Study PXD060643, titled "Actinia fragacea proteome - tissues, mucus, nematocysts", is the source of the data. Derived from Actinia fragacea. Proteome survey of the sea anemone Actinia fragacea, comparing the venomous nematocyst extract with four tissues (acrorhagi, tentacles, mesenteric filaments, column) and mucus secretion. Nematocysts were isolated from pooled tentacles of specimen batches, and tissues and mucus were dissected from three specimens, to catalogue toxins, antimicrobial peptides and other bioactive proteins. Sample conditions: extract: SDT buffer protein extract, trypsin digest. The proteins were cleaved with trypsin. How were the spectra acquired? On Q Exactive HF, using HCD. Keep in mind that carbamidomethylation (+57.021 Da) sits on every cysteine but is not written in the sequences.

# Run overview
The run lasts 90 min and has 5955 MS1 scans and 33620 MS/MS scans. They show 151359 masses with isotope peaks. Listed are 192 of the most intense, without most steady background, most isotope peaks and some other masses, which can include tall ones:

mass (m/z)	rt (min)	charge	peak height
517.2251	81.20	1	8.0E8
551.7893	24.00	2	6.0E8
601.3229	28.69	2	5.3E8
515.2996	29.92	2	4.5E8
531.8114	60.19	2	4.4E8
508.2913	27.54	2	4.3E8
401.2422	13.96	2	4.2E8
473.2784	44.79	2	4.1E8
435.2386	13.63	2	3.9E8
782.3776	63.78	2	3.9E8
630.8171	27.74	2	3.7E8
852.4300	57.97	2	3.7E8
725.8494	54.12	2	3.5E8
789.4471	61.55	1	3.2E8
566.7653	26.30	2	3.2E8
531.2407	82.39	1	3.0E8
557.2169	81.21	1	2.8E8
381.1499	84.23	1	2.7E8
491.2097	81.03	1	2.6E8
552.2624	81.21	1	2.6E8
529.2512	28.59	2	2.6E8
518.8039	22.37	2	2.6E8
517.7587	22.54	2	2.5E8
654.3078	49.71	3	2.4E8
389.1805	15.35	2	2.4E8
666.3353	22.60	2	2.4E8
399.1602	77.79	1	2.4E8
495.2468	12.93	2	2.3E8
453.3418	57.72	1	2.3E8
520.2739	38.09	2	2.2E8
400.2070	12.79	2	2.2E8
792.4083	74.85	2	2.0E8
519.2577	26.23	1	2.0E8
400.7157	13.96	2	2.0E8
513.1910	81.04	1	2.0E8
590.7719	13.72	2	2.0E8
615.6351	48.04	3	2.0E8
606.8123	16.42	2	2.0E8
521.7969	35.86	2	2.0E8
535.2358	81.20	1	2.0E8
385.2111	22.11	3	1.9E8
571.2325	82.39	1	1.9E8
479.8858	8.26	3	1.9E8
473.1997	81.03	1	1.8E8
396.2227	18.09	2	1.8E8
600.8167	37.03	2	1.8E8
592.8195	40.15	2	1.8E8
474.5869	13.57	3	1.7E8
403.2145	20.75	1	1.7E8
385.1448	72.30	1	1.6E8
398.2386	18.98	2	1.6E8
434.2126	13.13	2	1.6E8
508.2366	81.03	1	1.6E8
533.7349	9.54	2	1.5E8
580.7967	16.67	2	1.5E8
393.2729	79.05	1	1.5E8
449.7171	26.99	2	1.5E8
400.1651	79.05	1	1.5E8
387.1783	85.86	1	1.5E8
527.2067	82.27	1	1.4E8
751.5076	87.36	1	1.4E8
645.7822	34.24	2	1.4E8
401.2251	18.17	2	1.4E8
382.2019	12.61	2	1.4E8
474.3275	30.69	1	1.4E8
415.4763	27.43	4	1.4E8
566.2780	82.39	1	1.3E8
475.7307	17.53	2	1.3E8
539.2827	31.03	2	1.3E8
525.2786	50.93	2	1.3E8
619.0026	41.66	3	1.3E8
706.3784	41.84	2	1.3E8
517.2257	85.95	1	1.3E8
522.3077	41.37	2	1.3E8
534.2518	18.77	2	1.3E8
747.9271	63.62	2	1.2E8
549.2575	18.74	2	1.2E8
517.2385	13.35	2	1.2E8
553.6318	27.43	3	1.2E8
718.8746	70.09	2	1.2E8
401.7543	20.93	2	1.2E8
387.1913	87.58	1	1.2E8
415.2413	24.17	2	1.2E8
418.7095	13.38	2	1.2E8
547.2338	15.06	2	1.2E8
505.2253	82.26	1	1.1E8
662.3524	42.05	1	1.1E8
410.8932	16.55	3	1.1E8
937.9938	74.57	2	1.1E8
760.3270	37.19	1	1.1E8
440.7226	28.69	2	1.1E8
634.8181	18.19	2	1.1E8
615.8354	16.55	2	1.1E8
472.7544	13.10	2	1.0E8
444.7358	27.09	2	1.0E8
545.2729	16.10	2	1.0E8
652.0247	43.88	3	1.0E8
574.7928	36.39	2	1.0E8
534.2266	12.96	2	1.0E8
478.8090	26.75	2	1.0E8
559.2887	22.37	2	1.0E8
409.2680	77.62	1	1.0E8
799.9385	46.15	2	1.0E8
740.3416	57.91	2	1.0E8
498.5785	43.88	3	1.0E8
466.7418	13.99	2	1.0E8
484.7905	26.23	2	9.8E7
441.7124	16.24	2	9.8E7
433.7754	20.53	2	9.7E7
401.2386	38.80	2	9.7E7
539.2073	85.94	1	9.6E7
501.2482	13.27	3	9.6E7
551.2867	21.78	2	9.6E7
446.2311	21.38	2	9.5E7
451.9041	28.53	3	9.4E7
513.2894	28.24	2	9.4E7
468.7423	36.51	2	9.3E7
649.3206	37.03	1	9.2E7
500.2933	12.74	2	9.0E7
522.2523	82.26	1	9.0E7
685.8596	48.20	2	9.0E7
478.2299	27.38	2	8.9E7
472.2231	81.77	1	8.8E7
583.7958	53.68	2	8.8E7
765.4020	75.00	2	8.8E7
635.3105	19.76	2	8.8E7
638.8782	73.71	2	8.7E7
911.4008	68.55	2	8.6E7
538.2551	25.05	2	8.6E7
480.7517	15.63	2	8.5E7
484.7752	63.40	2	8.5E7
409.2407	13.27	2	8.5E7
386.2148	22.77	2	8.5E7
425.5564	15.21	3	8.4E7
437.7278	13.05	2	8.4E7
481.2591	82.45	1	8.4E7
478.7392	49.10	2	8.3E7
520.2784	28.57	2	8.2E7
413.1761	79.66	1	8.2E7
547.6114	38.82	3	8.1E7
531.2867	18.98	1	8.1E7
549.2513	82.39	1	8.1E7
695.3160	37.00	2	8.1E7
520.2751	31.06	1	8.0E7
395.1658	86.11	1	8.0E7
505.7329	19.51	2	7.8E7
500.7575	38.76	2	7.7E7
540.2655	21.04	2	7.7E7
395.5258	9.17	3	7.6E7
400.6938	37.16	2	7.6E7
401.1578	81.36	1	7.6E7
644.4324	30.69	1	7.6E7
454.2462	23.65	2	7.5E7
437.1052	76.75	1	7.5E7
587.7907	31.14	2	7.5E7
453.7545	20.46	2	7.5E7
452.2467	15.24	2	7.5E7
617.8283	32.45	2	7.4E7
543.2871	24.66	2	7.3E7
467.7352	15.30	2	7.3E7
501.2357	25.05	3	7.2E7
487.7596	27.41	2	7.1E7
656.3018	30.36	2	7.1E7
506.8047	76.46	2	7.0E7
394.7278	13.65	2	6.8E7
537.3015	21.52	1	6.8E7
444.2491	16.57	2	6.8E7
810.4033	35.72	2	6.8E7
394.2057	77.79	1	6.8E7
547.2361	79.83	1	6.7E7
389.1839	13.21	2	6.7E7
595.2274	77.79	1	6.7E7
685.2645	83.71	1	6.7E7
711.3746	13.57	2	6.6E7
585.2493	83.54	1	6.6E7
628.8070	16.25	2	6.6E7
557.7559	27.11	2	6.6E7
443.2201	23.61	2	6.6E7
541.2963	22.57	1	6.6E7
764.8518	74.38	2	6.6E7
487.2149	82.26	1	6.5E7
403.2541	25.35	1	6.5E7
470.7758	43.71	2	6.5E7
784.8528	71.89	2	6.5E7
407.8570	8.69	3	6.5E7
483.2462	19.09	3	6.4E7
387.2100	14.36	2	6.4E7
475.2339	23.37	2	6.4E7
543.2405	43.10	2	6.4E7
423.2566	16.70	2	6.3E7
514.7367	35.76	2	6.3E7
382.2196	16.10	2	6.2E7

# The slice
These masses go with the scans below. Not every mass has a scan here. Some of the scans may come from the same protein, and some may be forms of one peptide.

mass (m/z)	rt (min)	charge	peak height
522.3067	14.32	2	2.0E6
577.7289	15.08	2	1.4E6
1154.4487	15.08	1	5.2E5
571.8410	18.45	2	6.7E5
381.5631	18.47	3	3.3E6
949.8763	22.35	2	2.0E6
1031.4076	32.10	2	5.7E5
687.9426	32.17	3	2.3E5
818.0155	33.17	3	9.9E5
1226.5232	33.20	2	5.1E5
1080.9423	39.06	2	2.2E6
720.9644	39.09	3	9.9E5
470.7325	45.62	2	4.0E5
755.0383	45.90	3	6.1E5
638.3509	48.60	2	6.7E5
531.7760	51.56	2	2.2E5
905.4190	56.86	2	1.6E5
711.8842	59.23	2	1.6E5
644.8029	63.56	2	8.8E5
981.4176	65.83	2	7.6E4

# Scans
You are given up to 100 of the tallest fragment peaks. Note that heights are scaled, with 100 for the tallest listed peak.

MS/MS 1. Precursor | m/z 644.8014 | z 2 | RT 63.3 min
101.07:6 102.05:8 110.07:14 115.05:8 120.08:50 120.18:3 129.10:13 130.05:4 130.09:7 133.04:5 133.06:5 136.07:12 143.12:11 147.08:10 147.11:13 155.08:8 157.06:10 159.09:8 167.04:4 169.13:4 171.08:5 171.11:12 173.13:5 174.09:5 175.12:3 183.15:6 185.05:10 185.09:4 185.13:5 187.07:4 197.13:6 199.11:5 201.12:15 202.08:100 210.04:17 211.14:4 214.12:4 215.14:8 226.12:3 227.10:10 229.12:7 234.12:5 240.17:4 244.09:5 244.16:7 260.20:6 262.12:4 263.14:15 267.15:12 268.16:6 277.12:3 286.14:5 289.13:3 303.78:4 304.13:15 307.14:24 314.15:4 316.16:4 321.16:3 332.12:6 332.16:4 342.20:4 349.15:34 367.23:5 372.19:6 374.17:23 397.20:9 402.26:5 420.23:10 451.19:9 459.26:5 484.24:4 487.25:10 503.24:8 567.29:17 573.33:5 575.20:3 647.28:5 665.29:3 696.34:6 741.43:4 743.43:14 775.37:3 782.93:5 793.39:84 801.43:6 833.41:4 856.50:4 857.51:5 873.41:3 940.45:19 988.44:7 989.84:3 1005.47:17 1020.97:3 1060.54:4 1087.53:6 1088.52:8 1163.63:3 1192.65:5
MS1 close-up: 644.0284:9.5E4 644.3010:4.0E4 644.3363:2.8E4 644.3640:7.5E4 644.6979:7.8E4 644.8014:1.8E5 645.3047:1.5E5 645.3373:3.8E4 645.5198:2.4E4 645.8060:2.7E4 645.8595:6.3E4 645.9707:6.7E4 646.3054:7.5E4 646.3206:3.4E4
Shortlist:
1) SNFFPEFLCK: 99%
From: Uncharacterized protein LOC116288607 (LOC116288607, A0A6P8HF99, Actinia tenebrosa)
Assigned peaks: 102.05 imm. E, 120.08 imm. F, 129.10 y(1)-H2O, 130.09 y(1)-NH3, 133.04 imm. C(cam), 147.11 y(1), 174.09 a(2), 185.05 b(2)-NH3, 199.11 internal PE-CO, 202.08 b(2), 227.10 internal PE, 234.12 internal NF-CO, 262.12 internal NF, 277.12 internal EF, 289.13 y(2)-H2O, 307.14 y(2), 321.16 a(3), 332.12 b(3)-NH3, 349.15 b(3), 374.17 internal FPE, 397.20 y(6) 2+, 420.23 y(3), 487.25 internal PEFL, 567.29 y(4), 647.28 internal PEFLC, 696.34 y(5), 775.37 y(6)-H2O, 793.39 y(6), 940.45 y(7), 1087.53 y(8)

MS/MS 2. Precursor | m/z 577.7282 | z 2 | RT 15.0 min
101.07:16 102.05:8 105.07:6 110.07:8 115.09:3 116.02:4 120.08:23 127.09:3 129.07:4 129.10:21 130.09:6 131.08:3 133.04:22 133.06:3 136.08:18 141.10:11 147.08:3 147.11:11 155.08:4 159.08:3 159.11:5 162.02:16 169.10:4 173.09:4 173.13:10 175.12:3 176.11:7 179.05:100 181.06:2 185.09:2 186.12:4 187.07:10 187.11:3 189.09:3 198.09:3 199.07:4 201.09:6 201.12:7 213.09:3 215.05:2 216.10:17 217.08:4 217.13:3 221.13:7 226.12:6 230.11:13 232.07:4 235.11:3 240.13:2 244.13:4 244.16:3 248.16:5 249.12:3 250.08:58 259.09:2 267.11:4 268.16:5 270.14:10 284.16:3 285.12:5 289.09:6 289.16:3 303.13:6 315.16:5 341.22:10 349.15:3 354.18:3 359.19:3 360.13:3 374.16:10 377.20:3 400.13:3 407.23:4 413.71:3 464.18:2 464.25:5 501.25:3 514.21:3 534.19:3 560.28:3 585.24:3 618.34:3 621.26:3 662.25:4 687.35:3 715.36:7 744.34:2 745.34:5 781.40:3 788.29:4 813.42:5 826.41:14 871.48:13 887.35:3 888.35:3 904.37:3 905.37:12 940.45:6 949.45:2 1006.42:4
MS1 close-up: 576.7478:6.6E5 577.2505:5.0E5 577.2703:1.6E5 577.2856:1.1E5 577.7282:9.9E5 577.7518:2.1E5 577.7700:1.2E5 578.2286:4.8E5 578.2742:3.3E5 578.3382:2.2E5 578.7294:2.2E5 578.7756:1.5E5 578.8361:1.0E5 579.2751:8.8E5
Shortlist:
1) SSQACGAGSVAC: 95%
2) SQSACGAGSVAC: 5%
Two adjacent residues could be the other way round.
From: Uncharacterized protein LOC116288607 (LOC116288607, A0A6P8HF99, Actinia tenebrosa)
Assigned peaks, taking the likeliest candidate: 101.07 imm. Q, 133.04 imm. C(cam), 147.08 a(2), 179.05 y(1), 198.09 internal AGS-H2O, 216.10 internal AGS, 226.12 internal GSV-H2O, 232.07 y(2)-H2O, 244.13 internal GSV, 250.08 y(2), 285.12 b(3)-H2O, 289.09 internal ACG, 303.13 b(3), 315.16 internal AGSV, 349.15 y(3), 360.13 internal QAC, 374.16 b(4), 534.19 b(5), 621.26 y(7), 662.25 b(7), 788.29 b(9)-H2O, 888.35 b(10)-NH3, 905.37 b(10)

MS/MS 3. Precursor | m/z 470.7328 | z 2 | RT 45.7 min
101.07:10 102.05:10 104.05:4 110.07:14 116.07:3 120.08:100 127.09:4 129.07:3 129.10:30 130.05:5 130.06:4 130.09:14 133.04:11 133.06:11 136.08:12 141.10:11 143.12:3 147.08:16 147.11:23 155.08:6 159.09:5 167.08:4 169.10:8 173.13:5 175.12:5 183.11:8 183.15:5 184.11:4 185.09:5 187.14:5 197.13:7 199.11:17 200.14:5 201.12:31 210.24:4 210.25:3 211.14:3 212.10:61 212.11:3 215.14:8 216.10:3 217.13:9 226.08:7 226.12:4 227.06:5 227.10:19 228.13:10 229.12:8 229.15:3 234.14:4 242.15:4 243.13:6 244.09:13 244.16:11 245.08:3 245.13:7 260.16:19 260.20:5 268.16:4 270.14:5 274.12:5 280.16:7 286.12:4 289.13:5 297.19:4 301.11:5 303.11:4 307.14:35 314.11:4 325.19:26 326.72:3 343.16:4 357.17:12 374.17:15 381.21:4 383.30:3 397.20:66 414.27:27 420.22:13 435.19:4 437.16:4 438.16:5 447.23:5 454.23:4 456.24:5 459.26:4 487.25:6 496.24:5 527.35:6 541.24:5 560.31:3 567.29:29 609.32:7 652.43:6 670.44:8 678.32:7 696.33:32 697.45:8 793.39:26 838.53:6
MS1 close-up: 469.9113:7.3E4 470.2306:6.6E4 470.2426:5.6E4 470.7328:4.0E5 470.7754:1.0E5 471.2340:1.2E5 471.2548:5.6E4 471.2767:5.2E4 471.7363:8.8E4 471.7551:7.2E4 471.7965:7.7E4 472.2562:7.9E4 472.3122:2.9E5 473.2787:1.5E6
Against scan 1, this peptide measures about 348.14 Da lighter. Shared peaks include that scan's y(1), y(2), y(3), y(4), y(5), y(6) and y(6) 2+.
Shortlist:
1) FPEFLCK: 99%
From: Uncharacterized protein LOC116288607 (LOC116288607, A0A6P8HF99, Actinia tenebrosa)
Assigned peaks: 102.05 imm. E, 120.08 imm. F, 129.10 y(1)-H2O, 130.09 y(1)-NH3, 133.04 imm. C(cam), 147.11 y(1), 217.13 a(2), 245.13 b(2), 289.13 y(2)-H2O, 307.14 y(2), 374.17 b(3), 397.20 y(6) 2+, 420.22 y(3), 487.25 internal PEFL, 567.29 y(4), 678.32 y(5)-H2O, 696.33 y(5), 793.39 y(6)

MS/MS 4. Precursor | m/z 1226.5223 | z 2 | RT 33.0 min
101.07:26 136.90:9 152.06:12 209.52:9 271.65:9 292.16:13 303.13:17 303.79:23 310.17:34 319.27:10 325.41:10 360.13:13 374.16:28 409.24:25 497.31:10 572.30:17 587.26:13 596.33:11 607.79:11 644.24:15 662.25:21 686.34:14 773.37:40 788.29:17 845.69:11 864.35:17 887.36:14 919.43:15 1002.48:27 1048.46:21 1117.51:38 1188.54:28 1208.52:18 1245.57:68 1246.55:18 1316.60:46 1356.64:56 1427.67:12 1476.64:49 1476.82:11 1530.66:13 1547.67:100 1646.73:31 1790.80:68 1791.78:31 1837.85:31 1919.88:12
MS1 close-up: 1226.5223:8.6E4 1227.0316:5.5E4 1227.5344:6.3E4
Relative to scan 2, the neutral mass is about 1297.59 Da heavier. Recurring here: scan 2's b(3), b(4) and b(7). Shifted by that mass: scan 2's y(1) to 1476.64 (y(13) here), y(2) to 1547.67 (y(14) here), y(3) to 1646.73 (y(15) here).
Shortlist:
1) SSQACGAGSVACAGADTQSNYVYK: 99%
From: Uncharacterized protein LOC116288607 (LOC116288607, A0A6P8HF99, Actinia tenebrosa)
Assigned peaks: 101.07 imm. Q, 292.16 y(2)-H2O, 303.13 b(3), 310.17 y(2), 360.13 internal QAC, 374.16 b(4), 409.24 y(3), 572.30 y(4), 644.24 b(7)-H2O, 662.25 b(7), 686.34 y(5), 773.37 y(6), 788.29 b(9)-H2O, 887.36 b(10)-H2O, 1002.48 y(8), 1117.51 y(9), 1188.54 y(10), 1245.57 y(11), 1316.60 y(12), 1476.64 y(13), 1530.66 y(14)-NH3, 1547.67 y(14), 1646.73 y(15), 1790.80 y(17)

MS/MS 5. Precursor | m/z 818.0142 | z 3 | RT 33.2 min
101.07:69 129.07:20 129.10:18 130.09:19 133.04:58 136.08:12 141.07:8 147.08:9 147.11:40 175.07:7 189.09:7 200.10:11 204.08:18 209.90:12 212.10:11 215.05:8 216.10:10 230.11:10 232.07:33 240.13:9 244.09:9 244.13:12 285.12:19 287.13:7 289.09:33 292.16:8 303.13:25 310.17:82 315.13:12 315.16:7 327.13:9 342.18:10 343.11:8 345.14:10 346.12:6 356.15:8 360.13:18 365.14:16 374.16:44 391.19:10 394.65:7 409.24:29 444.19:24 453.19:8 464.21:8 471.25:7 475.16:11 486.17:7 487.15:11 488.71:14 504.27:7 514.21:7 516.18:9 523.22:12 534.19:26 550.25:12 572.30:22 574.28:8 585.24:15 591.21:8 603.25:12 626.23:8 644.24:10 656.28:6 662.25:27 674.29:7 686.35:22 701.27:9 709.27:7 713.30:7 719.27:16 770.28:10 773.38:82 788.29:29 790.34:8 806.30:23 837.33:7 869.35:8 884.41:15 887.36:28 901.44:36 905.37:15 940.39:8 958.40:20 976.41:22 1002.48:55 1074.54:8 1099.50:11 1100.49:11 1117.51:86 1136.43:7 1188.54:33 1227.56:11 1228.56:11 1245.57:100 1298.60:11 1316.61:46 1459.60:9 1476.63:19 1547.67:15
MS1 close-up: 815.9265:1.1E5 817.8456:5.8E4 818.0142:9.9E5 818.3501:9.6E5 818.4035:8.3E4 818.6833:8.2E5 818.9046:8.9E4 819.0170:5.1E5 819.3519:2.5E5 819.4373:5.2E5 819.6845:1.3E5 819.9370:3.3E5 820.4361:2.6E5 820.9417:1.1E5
The same neutral mass as scan 4, at another charge and at about the same time. The peaks in common include scan 4's y(6), y(8), y(9), y(10), y(11), y(12), y(13) and y(14).
Shortlist:
1) SSQACGAGSVACAGADTQSNYVYK: 90%
From: Uncharacterized protein LOC116288607 (LOC116288607, A0A6P8HF99, Actinia tenebrosa)
Assigned peaks: 101.07 imm. Q, 129.07 internal GA, 129.10 y(1)-H2O, 130.09 y(1)-NH3, 133.04 imm. C(cam), 136.08 imm. Y, 147.08 a(2), 147.11 y(1), 175.07 b(2), 200.10 internal QA, 204.08 internal AC-CO, 212.10 internal TQ-H2O, 216.10 internal SQ, 230.11 internal TQ, 232.07 internal AC, 244.09 internal GAD, 244.13 internal GSV, 285.12 b(3)-H2O, 287.13 internal SQA, 289.09 internal ACG, 292.16 y(2)-H2O, 303.13 b(3), 310.17 y(2), 315.13 internal AGAD, 315.16 internal AGSV, 327.13 internal DTQ-H2O, 345.14 internal DTQ, 346.12 internal CGAG, 356.15 b(4)-H2O, 360.13 internal QAC, 365.14 internal SNY, 374.16 b(4), 409.24 y(3), 464.21 internal SNYV, 516.18 b(5)-H2O, 534.19 b(5), 550.25 y(9)-H2O 2+, 572.30 y(4), 591.21 b(6), 644.24 b(7)-H2O, 662.25 b(7), 686.35 y(5), 701.27 b(8)-H2O, 719.27 b(8), 773.38 y(6), 788.29 b(9)-H2O, 806.30 b(9), 884.41 y(7)-NH3, 887.36 b(10)-H2O, 901.44 y(7), 905.37 b(10), 958.40 b(11)-H2O, 976.41 b(11), 1002.48 y(8), 1099.50 y(9)-H2O, 1100.49 y(9)-H2O M+1, 1117.51 y(9), 1136.43 b(12), 1188.54 y(10), 1227.56 y(11)-H2O, 1228.56 y(11)-H2O M+1, 1245.57 y(11), 1298.60 y(12)-H2O, 1316.61 y(12), 1459.60 y(13)-NH3, 1476.63 y(13), 1547.67 y(14)

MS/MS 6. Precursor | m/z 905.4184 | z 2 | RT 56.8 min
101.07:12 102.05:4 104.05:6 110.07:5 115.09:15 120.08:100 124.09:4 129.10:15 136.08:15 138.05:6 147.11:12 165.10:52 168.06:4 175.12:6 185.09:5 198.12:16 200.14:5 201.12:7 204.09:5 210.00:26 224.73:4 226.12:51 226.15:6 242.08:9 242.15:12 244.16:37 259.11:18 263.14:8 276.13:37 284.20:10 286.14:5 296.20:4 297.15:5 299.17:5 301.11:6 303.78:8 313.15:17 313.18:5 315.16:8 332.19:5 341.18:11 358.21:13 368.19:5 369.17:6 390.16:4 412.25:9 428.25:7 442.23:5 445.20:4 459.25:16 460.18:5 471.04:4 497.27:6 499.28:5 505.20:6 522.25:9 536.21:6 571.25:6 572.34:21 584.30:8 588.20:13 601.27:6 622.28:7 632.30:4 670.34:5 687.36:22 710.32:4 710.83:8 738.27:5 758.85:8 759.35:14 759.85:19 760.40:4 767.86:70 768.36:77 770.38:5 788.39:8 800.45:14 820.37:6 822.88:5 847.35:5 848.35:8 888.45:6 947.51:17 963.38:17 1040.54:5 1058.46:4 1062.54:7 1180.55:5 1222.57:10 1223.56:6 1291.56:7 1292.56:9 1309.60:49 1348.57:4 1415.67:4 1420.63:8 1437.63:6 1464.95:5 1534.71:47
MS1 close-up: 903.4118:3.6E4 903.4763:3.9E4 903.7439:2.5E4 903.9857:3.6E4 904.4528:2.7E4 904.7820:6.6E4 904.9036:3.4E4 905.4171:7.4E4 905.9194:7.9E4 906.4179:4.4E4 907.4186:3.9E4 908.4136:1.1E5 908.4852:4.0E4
Shortlist:
1) FQPQSCDFLDITNPK: 90%
From: Ubiquitin recognition factor in ER-associated degradation protein 1-like (LOC116293998, A0A6P8HNW1, Actinia tenebrosa)
Assigned peaks: 101.07 imm. Q, 120.08 imm. F, 129.10 y(1)-H2O, 147.11 y(1), 198.12 internal QP-CO, 226.12 internal QP, 226.15 y(2)-H2O, 244.16 y(2), 259.11 b(2)-NH3, 276.13 b(2), 313.15 internal PQS, 341.18 y(3)-NH3, 358.21 y(3), 442.23 y(4)-NH3, 459.25 y(4), 536.21 internal CDFL, 571.25 b(5)-NH3, 572.34 y(5), 588.20 internal PQSCD, 670.34 y(6)-NH3, 687.36 y(6), 710.32 y(12)-H2O 2+, 758.85 y(13)-H2O 2+, 759.35 y(13)-NH3 2+, 759.85 y(13)-NH3 2+ M+1, 767.86 y(13) 2+, 768.36 y(13) 2+ M+1, 800.45 y(7), 822.88 y(14)-H2O 2+, 947.51 y(8), 1062.54 y(9), 1222.57 y(10), 1309.60 y(11), 1420.63 y(12)-NH3, 1534.71 y(13)

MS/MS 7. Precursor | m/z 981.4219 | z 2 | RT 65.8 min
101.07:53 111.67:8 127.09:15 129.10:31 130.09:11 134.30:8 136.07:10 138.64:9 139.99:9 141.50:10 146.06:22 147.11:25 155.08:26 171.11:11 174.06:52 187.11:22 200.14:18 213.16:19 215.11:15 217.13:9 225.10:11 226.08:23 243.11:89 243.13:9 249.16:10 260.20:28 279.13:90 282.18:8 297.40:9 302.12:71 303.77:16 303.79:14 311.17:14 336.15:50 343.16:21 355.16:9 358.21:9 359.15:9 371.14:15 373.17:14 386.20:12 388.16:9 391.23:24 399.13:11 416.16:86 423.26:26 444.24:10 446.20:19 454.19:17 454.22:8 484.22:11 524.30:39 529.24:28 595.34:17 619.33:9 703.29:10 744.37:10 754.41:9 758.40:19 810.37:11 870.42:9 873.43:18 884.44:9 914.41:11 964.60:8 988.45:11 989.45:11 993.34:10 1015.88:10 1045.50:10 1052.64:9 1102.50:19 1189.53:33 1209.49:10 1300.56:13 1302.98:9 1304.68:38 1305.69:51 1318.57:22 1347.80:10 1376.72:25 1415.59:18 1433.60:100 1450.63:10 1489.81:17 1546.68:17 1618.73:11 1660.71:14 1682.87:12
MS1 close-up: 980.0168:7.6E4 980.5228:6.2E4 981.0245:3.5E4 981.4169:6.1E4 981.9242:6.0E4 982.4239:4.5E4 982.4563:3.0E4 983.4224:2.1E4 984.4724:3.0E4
Shortlist:
1) (+42.01)-MQNIDESNDDYATYLK: 99%
From: Uncharacterized protein LOC116295671 (LOC116295671, A0A6P8HVN0, Actinia tenebrosa)
Assigned peaks: 101.07 imm. Q, 129.10 y(1)-H2O, 130.09 y(1)-NH3, 136.07 imm. Y, 146.06 a(1), 147.11 y(1), 174.06 b(1), 260.20 y(2), 302.12 b(2), 336.15 internal YAT, 343.16 internal NID, 388.16 a(3), 399.13 b(3)-NH3, 416.16 b(3), 423.26 y(3), 524.30 y(4), 529.24 b(4), 595.34 y(5), 758.40 y(6), 873.43 y(7), 988.45 y(8), 1102.50 y(9), 1189.53 y(10), 1300.56 y(11)-H2O, 1318.57 y(11), 1415.59 y(12)-H2O, 1433.60 y(12), 1546.68 y(13), 1660.71 y(14)

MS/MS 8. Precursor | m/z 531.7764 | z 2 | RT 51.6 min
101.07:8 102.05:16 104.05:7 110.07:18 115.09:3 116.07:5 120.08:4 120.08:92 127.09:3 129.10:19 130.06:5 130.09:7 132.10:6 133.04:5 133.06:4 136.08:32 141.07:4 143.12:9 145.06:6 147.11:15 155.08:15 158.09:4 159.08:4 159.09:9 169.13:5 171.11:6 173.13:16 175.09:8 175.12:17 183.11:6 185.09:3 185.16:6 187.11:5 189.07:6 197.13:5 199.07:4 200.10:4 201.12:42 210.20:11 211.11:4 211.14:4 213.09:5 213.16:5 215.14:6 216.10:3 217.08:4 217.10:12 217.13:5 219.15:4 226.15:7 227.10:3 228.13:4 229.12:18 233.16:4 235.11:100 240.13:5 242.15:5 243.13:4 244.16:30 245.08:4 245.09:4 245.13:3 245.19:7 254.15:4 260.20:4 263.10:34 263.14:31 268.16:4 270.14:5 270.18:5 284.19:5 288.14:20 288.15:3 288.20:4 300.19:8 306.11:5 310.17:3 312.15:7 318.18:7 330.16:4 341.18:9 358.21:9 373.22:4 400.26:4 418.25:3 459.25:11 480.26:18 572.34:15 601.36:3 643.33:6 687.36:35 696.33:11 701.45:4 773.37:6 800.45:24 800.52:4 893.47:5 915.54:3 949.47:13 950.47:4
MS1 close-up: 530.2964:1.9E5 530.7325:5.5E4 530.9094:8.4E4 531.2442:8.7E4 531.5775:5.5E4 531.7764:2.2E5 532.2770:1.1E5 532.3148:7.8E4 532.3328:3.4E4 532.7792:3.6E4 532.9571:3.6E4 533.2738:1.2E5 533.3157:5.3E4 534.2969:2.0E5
Relative to scan 6, the neutral mass is about 747.28 Da lighter. Shared peaks include scan 6's y(1), y(2), y(3), y(4), y(5), y(6) and y(7).
Shortlist:
1) DFLDITNPK: 99%
From: Ubiquitin recognition factor in ER-associated degradation protein 1-like (LOC116293998, A0A6P8HNW1, Actinia tenebrosa)
Assigned peaks: 120.08 imm. F, 129.10 y(1)-H2O, 130.09 y(1)-NH3, 147.11 y(1), 226.15 y(2)-H2O, 235.11 a(2), 244.16 y(2), 245.09 b(2)-H2O, 263.10 b(2), 312.15 internal DIT-H2O, 330.16 internal DIT, 341.18 y(3)-NH3, 358.21 y(3), 459.25 y(4), 572.34 y(5), 687.36 y(6), 800.45 y(7)

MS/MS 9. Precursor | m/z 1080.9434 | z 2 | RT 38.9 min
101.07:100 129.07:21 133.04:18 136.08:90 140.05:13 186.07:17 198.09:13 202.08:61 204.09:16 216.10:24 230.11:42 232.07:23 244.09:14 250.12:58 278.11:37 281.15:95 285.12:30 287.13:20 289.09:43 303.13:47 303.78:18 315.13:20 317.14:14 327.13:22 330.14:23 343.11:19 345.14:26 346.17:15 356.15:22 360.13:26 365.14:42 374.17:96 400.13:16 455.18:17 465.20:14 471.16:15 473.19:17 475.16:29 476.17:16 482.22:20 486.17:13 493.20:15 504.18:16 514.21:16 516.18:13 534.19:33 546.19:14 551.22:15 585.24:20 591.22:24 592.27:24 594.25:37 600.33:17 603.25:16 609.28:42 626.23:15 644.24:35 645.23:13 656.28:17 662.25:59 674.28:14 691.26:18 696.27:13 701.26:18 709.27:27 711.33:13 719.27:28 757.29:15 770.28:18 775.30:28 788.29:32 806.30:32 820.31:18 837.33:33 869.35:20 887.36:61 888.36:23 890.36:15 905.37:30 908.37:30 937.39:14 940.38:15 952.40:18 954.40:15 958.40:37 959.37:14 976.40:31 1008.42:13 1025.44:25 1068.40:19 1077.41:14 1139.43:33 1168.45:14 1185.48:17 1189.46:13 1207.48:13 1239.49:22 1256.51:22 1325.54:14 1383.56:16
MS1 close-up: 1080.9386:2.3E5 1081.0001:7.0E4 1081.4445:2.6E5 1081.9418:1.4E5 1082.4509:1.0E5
Relative to scan 5, this peptide measures about 291.15 Da lighter. The peaks in common include that scan's b(4), b(5), b(6), b(7), b(8), b(9), b(10) and b(11). Shifted by that mass: that scan's y(4) to 281.15 (y(2) here), y(6) to 482.22 (y(4) here), y(8) to 711.33 (y(6) here), y(11) to 954.40 (y(9) here), y(12) to 1025.44 (y(10) here).
Shortlist:
1) SSQACGAGSVACAGADTQSNYV: 99%
From: Uncharacterized protein LOC116288607 (LOC116288607, A0A6P8HF99, Actinia tenebrosa)
Assigned peaks: 101.07 imm. Q, 129.07 internal GA, 133.04 imm. C(cam), 136.08 imm. Y, 198.09 internal SQ-H2O, 202.08 internal SN, 216.10 internal SQ, 230.11 internal TQ, 232.07 internal AC, 244.09 internal GAD, 250.12 internal NY-CO, 278.11 internal NY, 281.15 y(2), 285.12 b(3)-H2O, 287.13 internal SQA, 289.09 internal ACG, 303.13 b(3), 315.13 internal AGAD, 317.14 internal TQS, 327.13 internal DTQ-H2O, 330.14 internal QSN, 345.14 internal DTQ, 346.17 a(4), 356.15 b(4)-H2O, 360.13 internal QAC, 365.14 internal SNY, 374.17 b(4), 465.20 y(4)-NH3, 482.22 y(4), 493.20 internal QSNY, 516.18 b(5)-H2O, 534.19 b(5), 591.22 b(6), 592.27 y(5)-H2O, 644.24 b(7)-H2O, 645.23 b(7)-NH3, 662.25 b(7), 701.26 b(8)-H2O, 711.33 y(6), 719.27 b(8), 788.29 b(9)-H2O, 806.30 b(9), 887.36 b(10)-H2O, 905.37 b(10), 937.39 y(9)-NH3, 954.40 y(9), 958.40 b(11)-H2O, 976.40 b(11), 1008.42 y(10)-NH3, 1025.44 y(10), 1168.45 y(11)-NH3, 1185.48 y(11), 1189.46 b(13)-H2O, 1207.48 b(13), 1239.49 y(12)-NH3, 1256.51 y(12)

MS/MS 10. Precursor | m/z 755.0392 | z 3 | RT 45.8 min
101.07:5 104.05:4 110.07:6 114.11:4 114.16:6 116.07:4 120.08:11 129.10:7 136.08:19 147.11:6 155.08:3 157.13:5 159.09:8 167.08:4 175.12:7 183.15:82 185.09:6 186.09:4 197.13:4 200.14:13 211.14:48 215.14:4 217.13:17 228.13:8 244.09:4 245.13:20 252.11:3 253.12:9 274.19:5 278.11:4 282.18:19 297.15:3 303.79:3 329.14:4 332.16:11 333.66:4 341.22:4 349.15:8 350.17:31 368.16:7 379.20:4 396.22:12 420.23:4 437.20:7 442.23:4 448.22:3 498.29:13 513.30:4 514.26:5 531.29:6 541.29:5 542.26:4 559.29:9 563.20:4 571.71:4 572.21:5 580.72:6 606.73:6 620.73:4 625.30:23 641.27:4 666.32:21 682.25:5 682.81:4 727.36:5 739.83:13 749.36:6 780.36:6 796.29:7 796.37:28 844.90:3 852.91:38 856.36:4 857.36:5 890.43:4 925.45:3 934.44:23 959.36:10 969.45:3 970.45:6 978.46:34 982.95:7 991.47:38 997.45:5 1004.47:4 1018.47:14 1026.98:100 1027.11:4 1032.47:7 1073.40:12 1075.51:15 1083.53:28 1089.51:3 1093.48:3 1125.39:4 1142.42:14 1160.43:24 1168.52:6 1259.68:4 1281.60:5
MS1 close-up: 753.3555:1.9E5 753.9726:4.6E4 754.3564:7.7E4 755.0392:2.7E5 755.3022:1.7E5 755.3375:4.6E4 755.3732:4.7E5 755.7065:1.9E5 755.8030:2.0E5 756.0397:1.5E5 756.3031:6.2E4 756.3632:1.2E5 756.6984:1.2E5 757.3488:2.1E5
Shortlist:
1) PLANYLLNDRDPTNPSYSGR: 99%
From: Uncharacterized protein LOC116288607 (LOC116288607, A0A6P8HF99, Actinia tenebrosa)
Assigned peaks: 136.08 imm. Y, 167.08 internal PS-H2O, 175.12 y(1), 183.15 a(2), 185.09 internal PS, 186.09 internal AN, 200.14 internal LN-CO, 211.14 b(2), 228.13 internal LN, 278.11 internal NY, 282.18 b(3), 333.66 y(6) 2+, 341.22 internal LLN, 349.15 internal ANY, 379.20 b(4)-NH3, 396.22 b(4), 531.29 a(5), 542.26 b(5)-NH3, 559.29 b(5), 625.30 y(11) 2+, 666.32 y(6), 682.81 y(12) 2+, 739.83 y(13) 2+, 749.36 precursor-NH3 3+, 780.36 y(7), 796.37 y(14) 2+, 852.91 y(15) 2+, 925.45 y(16)-H2O 2+, 934.44 y(16) 2+, 978.46 y(9), 982.95 y(17)-NH3 2+, 991.47 y(17) 2+, 1018.47 y(18)-NH3 2+, 1026.98 y(18) 2+, 1083.53 y(19) 2+, 1093.48 y(10)

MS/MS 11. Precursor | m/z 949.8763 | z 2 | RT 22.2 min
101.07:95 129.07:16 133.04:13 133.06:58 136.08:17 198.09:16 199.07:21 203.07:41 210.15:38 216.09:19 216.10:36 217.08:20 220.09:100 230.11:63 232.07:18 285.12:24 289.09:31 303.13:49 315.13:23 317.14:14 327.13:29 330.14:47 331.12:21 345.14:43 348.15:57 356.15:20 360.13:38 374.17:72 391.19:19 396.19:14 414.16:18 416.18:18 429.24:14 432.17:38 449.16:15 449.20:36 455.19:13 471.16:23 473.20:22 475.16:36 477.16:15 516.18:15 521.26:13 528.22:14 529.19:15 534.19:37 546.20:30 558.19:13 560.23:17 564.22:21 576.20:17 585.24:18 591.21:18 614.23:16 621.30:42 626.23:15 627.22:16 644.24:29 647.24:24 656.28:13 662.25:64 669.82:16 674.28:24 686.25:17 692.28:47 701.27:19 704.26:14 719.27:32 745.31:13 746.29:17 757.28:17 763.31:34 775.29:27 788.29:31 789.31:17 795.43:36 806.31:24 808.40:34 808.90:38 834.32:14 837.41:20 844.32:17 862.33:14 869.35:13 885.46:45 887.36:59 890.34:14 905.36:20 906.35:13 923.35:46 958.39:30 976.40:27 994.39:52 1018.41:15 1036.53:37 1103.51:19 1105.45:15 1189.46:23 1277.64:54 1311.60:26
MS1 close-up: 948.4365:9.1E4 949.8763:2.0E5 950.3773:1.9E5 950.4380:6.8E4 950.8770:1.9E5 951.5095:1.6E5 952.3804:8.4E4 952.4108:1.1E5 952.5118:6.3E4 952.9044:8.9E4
Relative to scan 9, this peptide measures about 262.13 Da lighter. Shared peaks include scan 9's b(4), b(5), b(6), b(7), b(8), b(9), b(10) and b(11). Moved by the same mass: scan 9's y(4) to 220.09 (y(2) here), y(6) to 449.20 (y(4) here), y(9) to 692.28 (y(7) here), y(10) to 763.31 (y(8) here), y(11) to 923.35 (y(9) here).
Shortlist:
1) SSQACGAGSVACAGADTQSN: 99%
From: Uncharacterized protein LOC116288607 (LOC116288607, A0A6P8HF99, Actinia tenebrosa)
Assigned peaks: 101.07 imm. Q, 129.07 internal GA, 133.04 imm. C(cam), 133.06 y(1), 198.09 internal SQ-H2O, 199.07 internal DT-H2O, 203.07 y(2)-NH3, 216.10 internal SQ, 217.08 internal DT, 220.09 y(2), 230.11 internal TQ, 232.07 internal AC, 285.12 b(3)-H2O, 289.09 internal ACG, 303.13 b(3), 315.13 internal AGAD, 317.14 internal TQS, 327.13 internal DTQ-H2O, 330.14 y(3)-H2O, 331.12 y(3)-NH3, 345.14 internal DTQ, 348.15 y(3), 356.15 b(4)-H2O, 360.13 internal QAC, 374.17 b(4), 416.18 internal ADTQ, 432.17 y(4)-NH3, 449.20 y(4), 516.18 b(5)-H2O, 534.19 b(5), 564.22 y(5), 591.21 b(6), 644.24 b(7)-H2O, 662.25 b(7), 674.28 y(7)-H2O, 692.28 y(7), 701.27 b(8)-H2O, 719.27 b(8), 745.31 y(8)-H2O, 746.29 y(8)-NH3, 763.31 y(8), 788.29 b(9)-H2O, 806.31 b(9), 887.36 b(10)-H2O, 905.36 b(10), 923.35 y(9), 958.39 b(11)-H2O, 976.40 b(11), 994.39 y(10), 1189.46 b(13)-H2O

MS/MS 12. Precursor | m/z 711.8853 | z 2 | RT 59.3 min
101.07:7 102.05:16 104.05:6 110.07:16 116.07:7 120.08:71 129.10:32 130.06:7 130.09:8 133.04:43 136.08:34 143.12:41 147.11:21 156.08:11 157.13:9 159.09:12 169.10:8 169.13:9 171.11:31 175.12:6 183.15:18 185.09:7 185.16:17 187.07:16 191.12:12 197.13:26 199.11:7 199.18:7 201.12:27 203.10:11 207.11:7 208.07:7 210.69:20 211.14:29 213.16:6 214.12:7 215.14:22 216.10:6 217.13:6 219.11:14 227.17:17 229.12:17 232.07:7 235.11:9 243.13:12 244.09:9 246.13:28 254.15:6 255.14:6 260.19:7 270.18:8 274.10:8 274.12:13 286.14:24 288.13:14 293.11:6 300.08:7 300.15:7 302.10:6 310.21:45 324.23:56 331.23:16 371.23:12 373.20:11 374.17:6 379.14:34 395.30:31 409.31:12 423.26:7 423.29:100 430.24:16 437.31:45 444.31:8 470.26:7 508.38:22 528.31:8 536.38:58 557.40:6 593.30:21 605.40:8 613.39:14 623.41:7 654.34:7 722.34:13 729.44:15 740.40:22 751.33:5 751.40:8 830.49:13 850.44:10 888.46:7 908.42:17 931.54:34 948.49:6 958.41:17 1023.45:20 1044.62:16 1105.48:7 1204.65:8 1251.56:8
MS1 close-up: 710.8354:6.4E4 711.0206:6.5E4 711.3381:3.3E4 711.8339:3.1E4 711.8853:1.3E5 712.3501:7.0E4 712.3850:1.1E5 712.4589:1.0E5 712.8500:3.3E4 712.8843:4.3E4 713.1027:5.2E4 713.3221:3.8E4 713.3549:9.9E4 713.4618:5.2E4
Shortlist:
1) FACLTTGDIIAIK: 99%
From: Ubiquitin recognition factor in ER-associated degradation protein 1-like (LOC116293998, A0A6P8HNW1, Actinia tenebrosa)
Assigned peaks: 120.08 imm. F, 129.10 y(1)-H2O, 130.09 y(1)-NH3, 133.04 imm. C(cam), 147.11 y(1), 191.12 a(2), 219.11 b(2), 260.19 y(2), 331.23 y(3), 379.14 b(3), 444.31 y(4), 557.40 y(5), 729.44 y(7), 751.33 b(7), 830.49 y(8), 931.54 y(9), 1044.62 y(10), 1204.65 y(11)

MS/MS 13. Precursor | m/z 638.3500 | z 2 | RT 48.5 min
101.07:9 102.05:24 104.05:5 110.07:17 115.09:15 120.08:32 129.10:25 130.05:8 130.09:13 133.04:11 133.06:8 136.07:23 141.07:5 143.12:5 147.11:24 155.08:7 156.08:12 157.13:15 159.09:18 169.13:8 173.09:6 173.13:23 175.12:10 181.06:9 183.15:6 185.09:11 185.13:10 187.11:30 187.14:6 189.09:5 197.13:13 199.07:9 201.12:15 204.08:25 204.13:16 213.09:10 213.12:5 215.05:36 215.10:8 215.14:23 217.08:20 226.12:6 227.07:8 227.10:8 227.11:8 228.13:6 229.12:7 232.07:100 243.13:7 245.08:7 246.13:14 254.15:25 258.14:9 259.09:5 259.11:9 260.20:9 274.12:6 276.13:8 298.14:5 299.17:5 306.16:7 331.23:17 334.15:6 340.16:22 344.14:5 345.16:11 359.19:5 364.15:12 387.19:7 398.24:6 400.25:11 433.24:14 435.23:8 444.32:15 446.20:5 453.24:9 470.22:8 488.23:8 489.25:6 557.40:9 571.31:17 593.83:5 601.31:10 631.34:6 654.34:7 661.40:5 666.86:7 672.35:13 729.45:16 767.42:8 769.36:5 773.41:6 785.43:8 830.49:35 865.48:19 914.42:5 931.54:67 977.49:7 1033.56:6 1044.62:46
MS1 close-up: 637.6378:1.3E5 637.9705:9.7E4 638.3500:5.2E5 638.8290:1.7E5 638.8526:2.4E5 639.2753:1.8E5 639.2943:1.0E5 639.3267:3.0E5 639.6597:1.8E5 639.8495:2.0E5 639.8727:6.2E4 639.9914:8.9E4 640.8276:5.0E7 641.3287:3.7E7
Compared with scan 12, the neutral mass is about 147.07 Da lighter. Shared peaks include scan 12's y(2), y(3), y(4), y(5), y(7), y(8), y(9) and y(10). Moved by the same mass: scan 12's b(3) to 232.07 (b(2) here).
Shortlist:
1) ACLTTGDIIAIK: 99%
From: Ubiquitin recognition factor in ER-associated degradation protein 1-like (LOC116293998, A0A6P8HNW1, Actinia tenebrosa)
Assigned peaks: 129.10 y(1)-H2O, 130.09 y(1)-NH3, 133.04 imm. C(cam), 147.11 y(1), 204.08 a(2), 232.07 b(2), 260.20 y(2), 331.23 y(3), 345.16 b(3), 387.19 internal TGDI, 444.32 y(4), 446.20 b(4), 557.40 y(5), 593.83 y(11)-H2O 2+, 729.45 y(7), 830.49 y(8), 931.54 y(9), 1044.62 y(10)

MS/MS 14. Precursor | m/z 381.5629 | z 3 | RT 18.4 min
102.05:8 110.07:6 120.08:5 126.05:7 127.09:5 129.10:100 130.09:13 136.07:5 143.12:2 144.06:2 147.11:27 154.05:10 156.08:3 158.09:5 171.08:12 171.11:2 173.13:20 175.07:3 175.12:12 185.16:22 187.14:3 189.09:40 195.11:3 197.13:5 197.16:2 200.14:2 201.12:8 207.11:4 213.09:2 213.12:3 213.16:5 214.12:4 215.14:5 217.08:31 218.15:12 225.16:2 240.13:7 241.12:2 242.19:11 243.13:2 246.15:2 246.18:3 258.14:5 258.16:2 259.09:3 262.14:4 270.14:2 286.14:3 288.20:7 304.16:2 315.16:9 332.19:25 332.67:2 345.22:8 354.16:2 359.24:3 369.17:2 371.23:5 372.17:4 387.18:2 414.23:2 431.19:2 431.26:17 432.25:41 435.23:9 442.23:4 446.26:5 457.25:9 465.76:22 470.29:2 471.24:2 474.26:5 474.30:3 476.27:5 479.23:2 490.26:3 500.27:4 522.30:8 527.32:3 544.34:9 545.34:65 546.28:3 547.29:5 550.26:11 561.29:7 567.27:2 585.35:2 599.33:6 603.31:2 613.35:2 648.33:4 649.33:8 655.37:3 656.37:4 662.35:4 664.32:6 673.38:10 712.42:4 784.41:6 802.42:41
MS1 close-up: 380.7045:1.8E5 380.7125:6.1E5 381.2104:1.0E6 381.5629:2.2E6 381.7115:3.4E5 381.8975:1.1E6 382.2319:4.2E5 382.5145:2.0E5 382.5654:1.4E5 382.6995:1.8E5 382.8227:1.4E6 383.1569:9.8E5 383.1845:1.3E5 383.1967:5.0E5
Shortlist:
1) VLKEELVNAK: 99%
From: Uncharacterized protein LOC116288607 (LOC116288607, A0A6P8HF99, Actinia tenebrosa)
Assigned peaks: 102.05 imm. E, 129.10 y(1)-H2O, 130.09 y(1)-NH3, 147.11 y(1), 185.16 a(2), 200.14 y(2)-H2O, 201.12 y(2)-NH3, 213.16 b(2), 218.15 y(2), 315.16 y(3)-NH3, 332.19 y(3), 354.16 internal EEL-H2O, 369.17 internal KEE-H2O, 371.23 internal LKE, 372.17 internal EEL, 387.18 internal KEE, 414.23 y(4)-NH3, 431.26 y(4), 457.25 y(8)-NH3 2+, 465.76 y(8) 2+, 470.29 b(4), 471.24 internal EELV, 500.27 internal LKEE, 522.30 y(9) 2+, 544.34 y(5), 599.33 b(5), 655.37 y(6)-H2O, 673.38 y(6), 712.42 b(6), 784.41 y(7)-H2O, 802.42 y(7)

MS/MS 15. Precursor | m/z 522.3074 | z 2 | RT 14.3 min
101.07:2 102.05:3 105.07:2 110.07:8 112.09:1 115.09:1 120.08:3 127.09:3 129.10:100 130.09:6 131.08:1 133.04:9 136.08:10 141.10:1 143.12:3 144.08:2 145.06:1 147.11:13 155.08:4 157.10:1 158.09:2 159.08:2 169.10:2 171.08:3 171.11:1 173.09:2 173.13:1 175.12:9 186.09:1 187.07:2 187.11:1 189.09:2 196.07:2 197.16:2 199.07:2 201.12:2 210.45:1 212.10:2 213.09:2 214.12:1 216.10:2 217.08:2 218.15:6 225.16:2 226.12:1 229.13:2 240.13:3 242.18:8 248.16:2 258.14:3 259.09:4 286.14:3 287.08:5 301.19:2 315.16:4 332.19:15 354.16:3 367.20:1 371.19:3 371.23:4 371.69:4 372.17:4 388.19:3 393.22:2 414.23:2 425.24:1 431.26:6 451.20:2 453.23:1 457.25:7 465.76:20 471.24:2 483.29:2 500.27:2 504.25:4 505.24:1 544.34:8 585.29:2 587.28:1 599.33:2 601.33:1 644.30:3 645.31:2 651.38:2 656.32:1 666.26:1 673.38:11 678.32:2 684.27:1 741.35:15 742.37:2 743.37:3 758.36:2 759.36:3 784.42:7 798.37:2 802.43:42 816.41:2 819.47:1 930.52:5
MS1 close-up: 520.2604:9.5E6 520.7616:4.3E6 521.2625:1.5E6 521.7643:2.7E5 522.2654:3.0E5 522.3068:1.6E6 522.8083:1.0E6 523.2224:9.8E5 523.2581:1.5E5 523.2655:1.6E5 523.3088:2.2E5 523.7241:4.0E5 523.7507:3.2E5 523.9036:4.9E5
Compared with scan 14, the neutral mass is about 99.07 Da lighter. The peaks in common include that scan's y(1), y(2), y(3), y(4), y(5), y(6), y(7) and y(8) 2+. Moved by the same mass: scan 14's b(4) to 371.23 (b(3) here), b(5) to 500.27 (b(4) here).
Shortlist:
1) LKEELVNAK: 99%
From: Uncharacterized protein LOC116288607 (LOC116288607, A0A6P8HF99, Actinia tenebrosa)
Assigned peaks: 102.05 imm. E, 129.10 y(1)-H2O, 130.09 y(1)-NH3, 147.11 y(1), 201.12 y(2)-NH3, 218.15 y(2), 225.16 b(2)-NH3, 242.18 b(2), 315.16 y(3)-NH3, 332.19 y(3), 354.16 internal EEL-H2O, 371.23 b(3), 372.17 internal EEL, 414.23 y(4)-NH3, 431.26 y(4), 457.25 y(8)-NH3 2+, 465.76 y(8) 2+, 471.24 internal EELV, 500.27 b(4), 544.34 y(5), 673.38 y(6), 784.42 y(7)-H2O, 802.43 y(7), 930.52 y(8)

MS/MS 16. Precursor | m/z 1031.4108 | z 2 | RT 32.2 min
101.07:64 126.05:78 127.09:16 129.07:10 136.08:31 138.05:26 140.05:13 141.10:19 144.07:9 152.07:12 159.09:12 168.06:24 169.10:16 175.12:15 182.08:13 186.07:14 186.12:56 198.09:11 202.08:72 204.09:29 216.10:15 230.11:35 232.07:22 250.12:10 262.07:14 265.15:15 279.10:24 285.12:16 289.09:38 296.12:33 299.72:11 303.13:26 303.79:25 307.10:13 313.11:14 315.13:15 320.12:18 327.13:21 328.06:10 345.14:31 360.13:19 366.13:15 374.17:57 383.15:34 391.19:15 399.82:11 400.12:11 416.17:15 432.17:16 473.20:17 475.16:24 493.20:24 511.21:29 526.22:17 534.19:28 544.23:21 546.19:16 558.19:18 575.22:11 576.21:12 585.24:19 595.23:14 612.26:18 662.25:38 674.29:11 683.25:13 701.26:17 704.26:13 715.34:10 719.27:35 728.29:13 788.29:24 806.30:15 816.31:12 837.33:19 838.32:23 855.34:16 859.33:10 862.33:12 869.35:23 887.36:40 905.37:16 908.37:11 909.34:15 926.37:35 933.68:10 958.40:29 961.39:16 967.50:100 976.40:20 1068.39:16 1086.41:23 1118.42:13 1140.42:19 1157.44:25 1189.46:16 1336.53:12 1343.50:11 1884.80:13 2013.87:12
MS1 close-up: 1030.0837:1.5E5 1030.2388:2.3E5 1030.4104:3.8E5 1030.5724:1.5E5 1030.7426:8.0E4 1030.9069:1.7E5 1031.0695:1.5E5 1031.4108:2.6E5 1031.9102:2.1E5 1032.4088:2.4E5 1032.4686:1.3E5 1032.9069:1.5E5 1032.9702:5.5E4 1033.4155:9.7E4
Compared with scan 9, this peptide measures about 99.07 Da lighter. Recurring here: that scan's b(3), b(4), b(5), b(7), b(8), b(9), b(10) and b(11). Shifted by that mass: scan 9's y(2) to 182.08 (y(1) here), y(4) to 383.15 (y(3) here), y(6) to 612.26 (y(5) here), y(9) to 855.34 (y(8) here), y(10) to 926.37 (y(9) here).
Shortlist:
1) SSQACGAGSVACAGADTQSNY: 99%
From: Uncharacterized protein LOC116288607 (LOC116288607, A0A6P8HF99, Actinia tenebrosa)
Assigned peaks: 101.07 imm. Q, 136.08 imm. Y, 182.08 y(1), 198.09 internal AGS-H2O, 216.10 internal AGS, 279.10 y(2)-NH3, 285.12 b(3)-H2O, 289.09 internal ACG, 296.12 y(2), 303.13 b(3), 315.13 internal AGAD, 327.13 internal DTQ-H2O, 345.14 internal DTQ, 360.13 internal QAC, 366.13 y(3)-NH3, 374.17 b(4), 383.15 y(3), 416.17 internal ADTQ, 432.17 internal DTQS, 493.20 y(4)-H2O, 511.21 y(4), 534.19 b(5), 595.23 y(5)-NH3, 612.26 y(5), 662.25 b(7), 701.26 b(8)-H2O, 719.27 b(8), 788.29 b(9)-H2O, 806.30 b(9), 837.33 y(8)-H2O, 838.32 y(8)-NH3, 855.34 y(8), 887.36 b(10)-H2O, 905.37 b(10), 908.37 y(9)-H2O, 926.37 y(9), 958.40 b(11)-H2O, 976.40 b(11), 1068.39 y(10)-H2O, 1086.41 y(10), 1118.42 b(12)-H2O, 1140.42 y(11)-NH3, 1157.44 y(11), 1189.46 b(13)-H2O

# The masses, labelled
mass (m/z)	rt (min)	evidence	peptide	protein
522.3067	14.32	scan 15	LKEELVNAK	Uncharacterized protein LOC116288607 (A0A6P8HF99)
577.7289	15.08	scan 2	SSQACGAGSVAC	Uncharacterized protein LOC116288607 (A0A6P8HF99)
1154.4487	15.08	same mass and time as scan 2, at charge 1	SSQACGAGSVAC	Uncharacterized protein LOC116288607 (A0A6P8HF99)
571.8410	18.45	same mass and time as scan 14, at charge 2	VLKEELVNAK	Uncharacterized protein LOC116288607 (A0A6P8HF99)
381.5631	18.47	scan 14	VLKEELVNAK	Uncharacterized protein LOC116288607 (A0A6P8HF99)
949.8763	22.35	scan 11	SSQACGAGSVACAGADTQSN	Uncharacterized protein LOC116288607 (A0A6P8HF99)
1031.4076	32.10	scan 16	SSQACGAGSVACAGADTQSNY	Uncharacterized protein LOC116288607 (A0A6P8HF99)
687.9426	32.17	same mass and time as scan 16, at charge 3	SSQACGAGSVACAGADTQSNY	Uncharacterized protein LOC116288607 (A0A6P8HF99)
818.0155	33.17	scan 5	SSQACGAGSVACAGADTQSNYVYK	Uncharacterized protein LOC116288607 (A0A6P8HF99)
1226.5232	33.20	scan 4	SSQACGAGSVACAGADTQSNYVYK	Uncharacterized protein LOC116288607 (A0A6P8HF99)
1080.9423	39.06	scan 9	SSQACGAGSVACAGADTQSNYV	Uncharacterized protein LOC116288607 (A0A6P8HF99)
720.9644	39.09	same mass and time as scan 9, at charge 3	SSQACGAGSVACAGADTQSNYV	Uncharacterized protein LOC116288607 (A0A6P8HF99)
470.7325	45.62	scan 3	FPEFLCK	Uncharacterized protein LOC116288607 (A0A6P8HF99)
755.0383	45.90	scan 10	PLANYLLNDRDPTNPSYSGR	Uncharacterized protein LOC116288607 (A0A6P8HF99)
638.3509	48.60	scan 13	ACLTTGDIIAIK	Ubiquitin recognition factor in ER-associated degradation protein 1-like (A0A6P8HNW1)
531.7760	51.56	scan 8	DFLDITNPK	Ubiquitin recognition factor in ER-associated degradation protein 1-like (A0A6P8HNW1)
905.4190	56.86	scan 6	FQPQSCDFLDITNPK	Ubiquitin recognition factor in ER-associated degradation protein 1-like (A0A6P8HNW1)
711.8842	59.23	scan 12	FACLTTGDIIAIK	Ubiquitin recognition factor in ER-associated degradation protein 1-like (A0A6P8HNW1)
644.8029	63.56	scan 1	SNFFPEFLCK	Uncharacterized protein LOC116288607 (A0A6P8HF99)
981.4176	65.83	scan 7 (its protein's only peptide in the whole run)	(+42.01)-MQNIDESNDDYATYLK	Uncharacterized protein LOC116295671 (A0A6P8HVN0) (rests on one peptide)

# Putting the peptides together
- Scans 1, 2, 3, 4, 5, 9, 10, 11, 14, 15 and 16: 10 peptides of Uncharacterized protein LOC116288607 (LOC116288607, A0A6P8HF99, Actinia tenebrosa). These scans cover residues 179-198, 303-312, 330-339 and 383-406 of its 431 residues.
- Scans 6, 8, 12 and 13: 4 peptides of Ubiquitin recognition factor in ER-associated degradation protein 1-like (LOC116293998, A0A6P8HNW1, Actinia tenebrosa). These scans cover residues 119-133 and 143-155 of its 303 residues.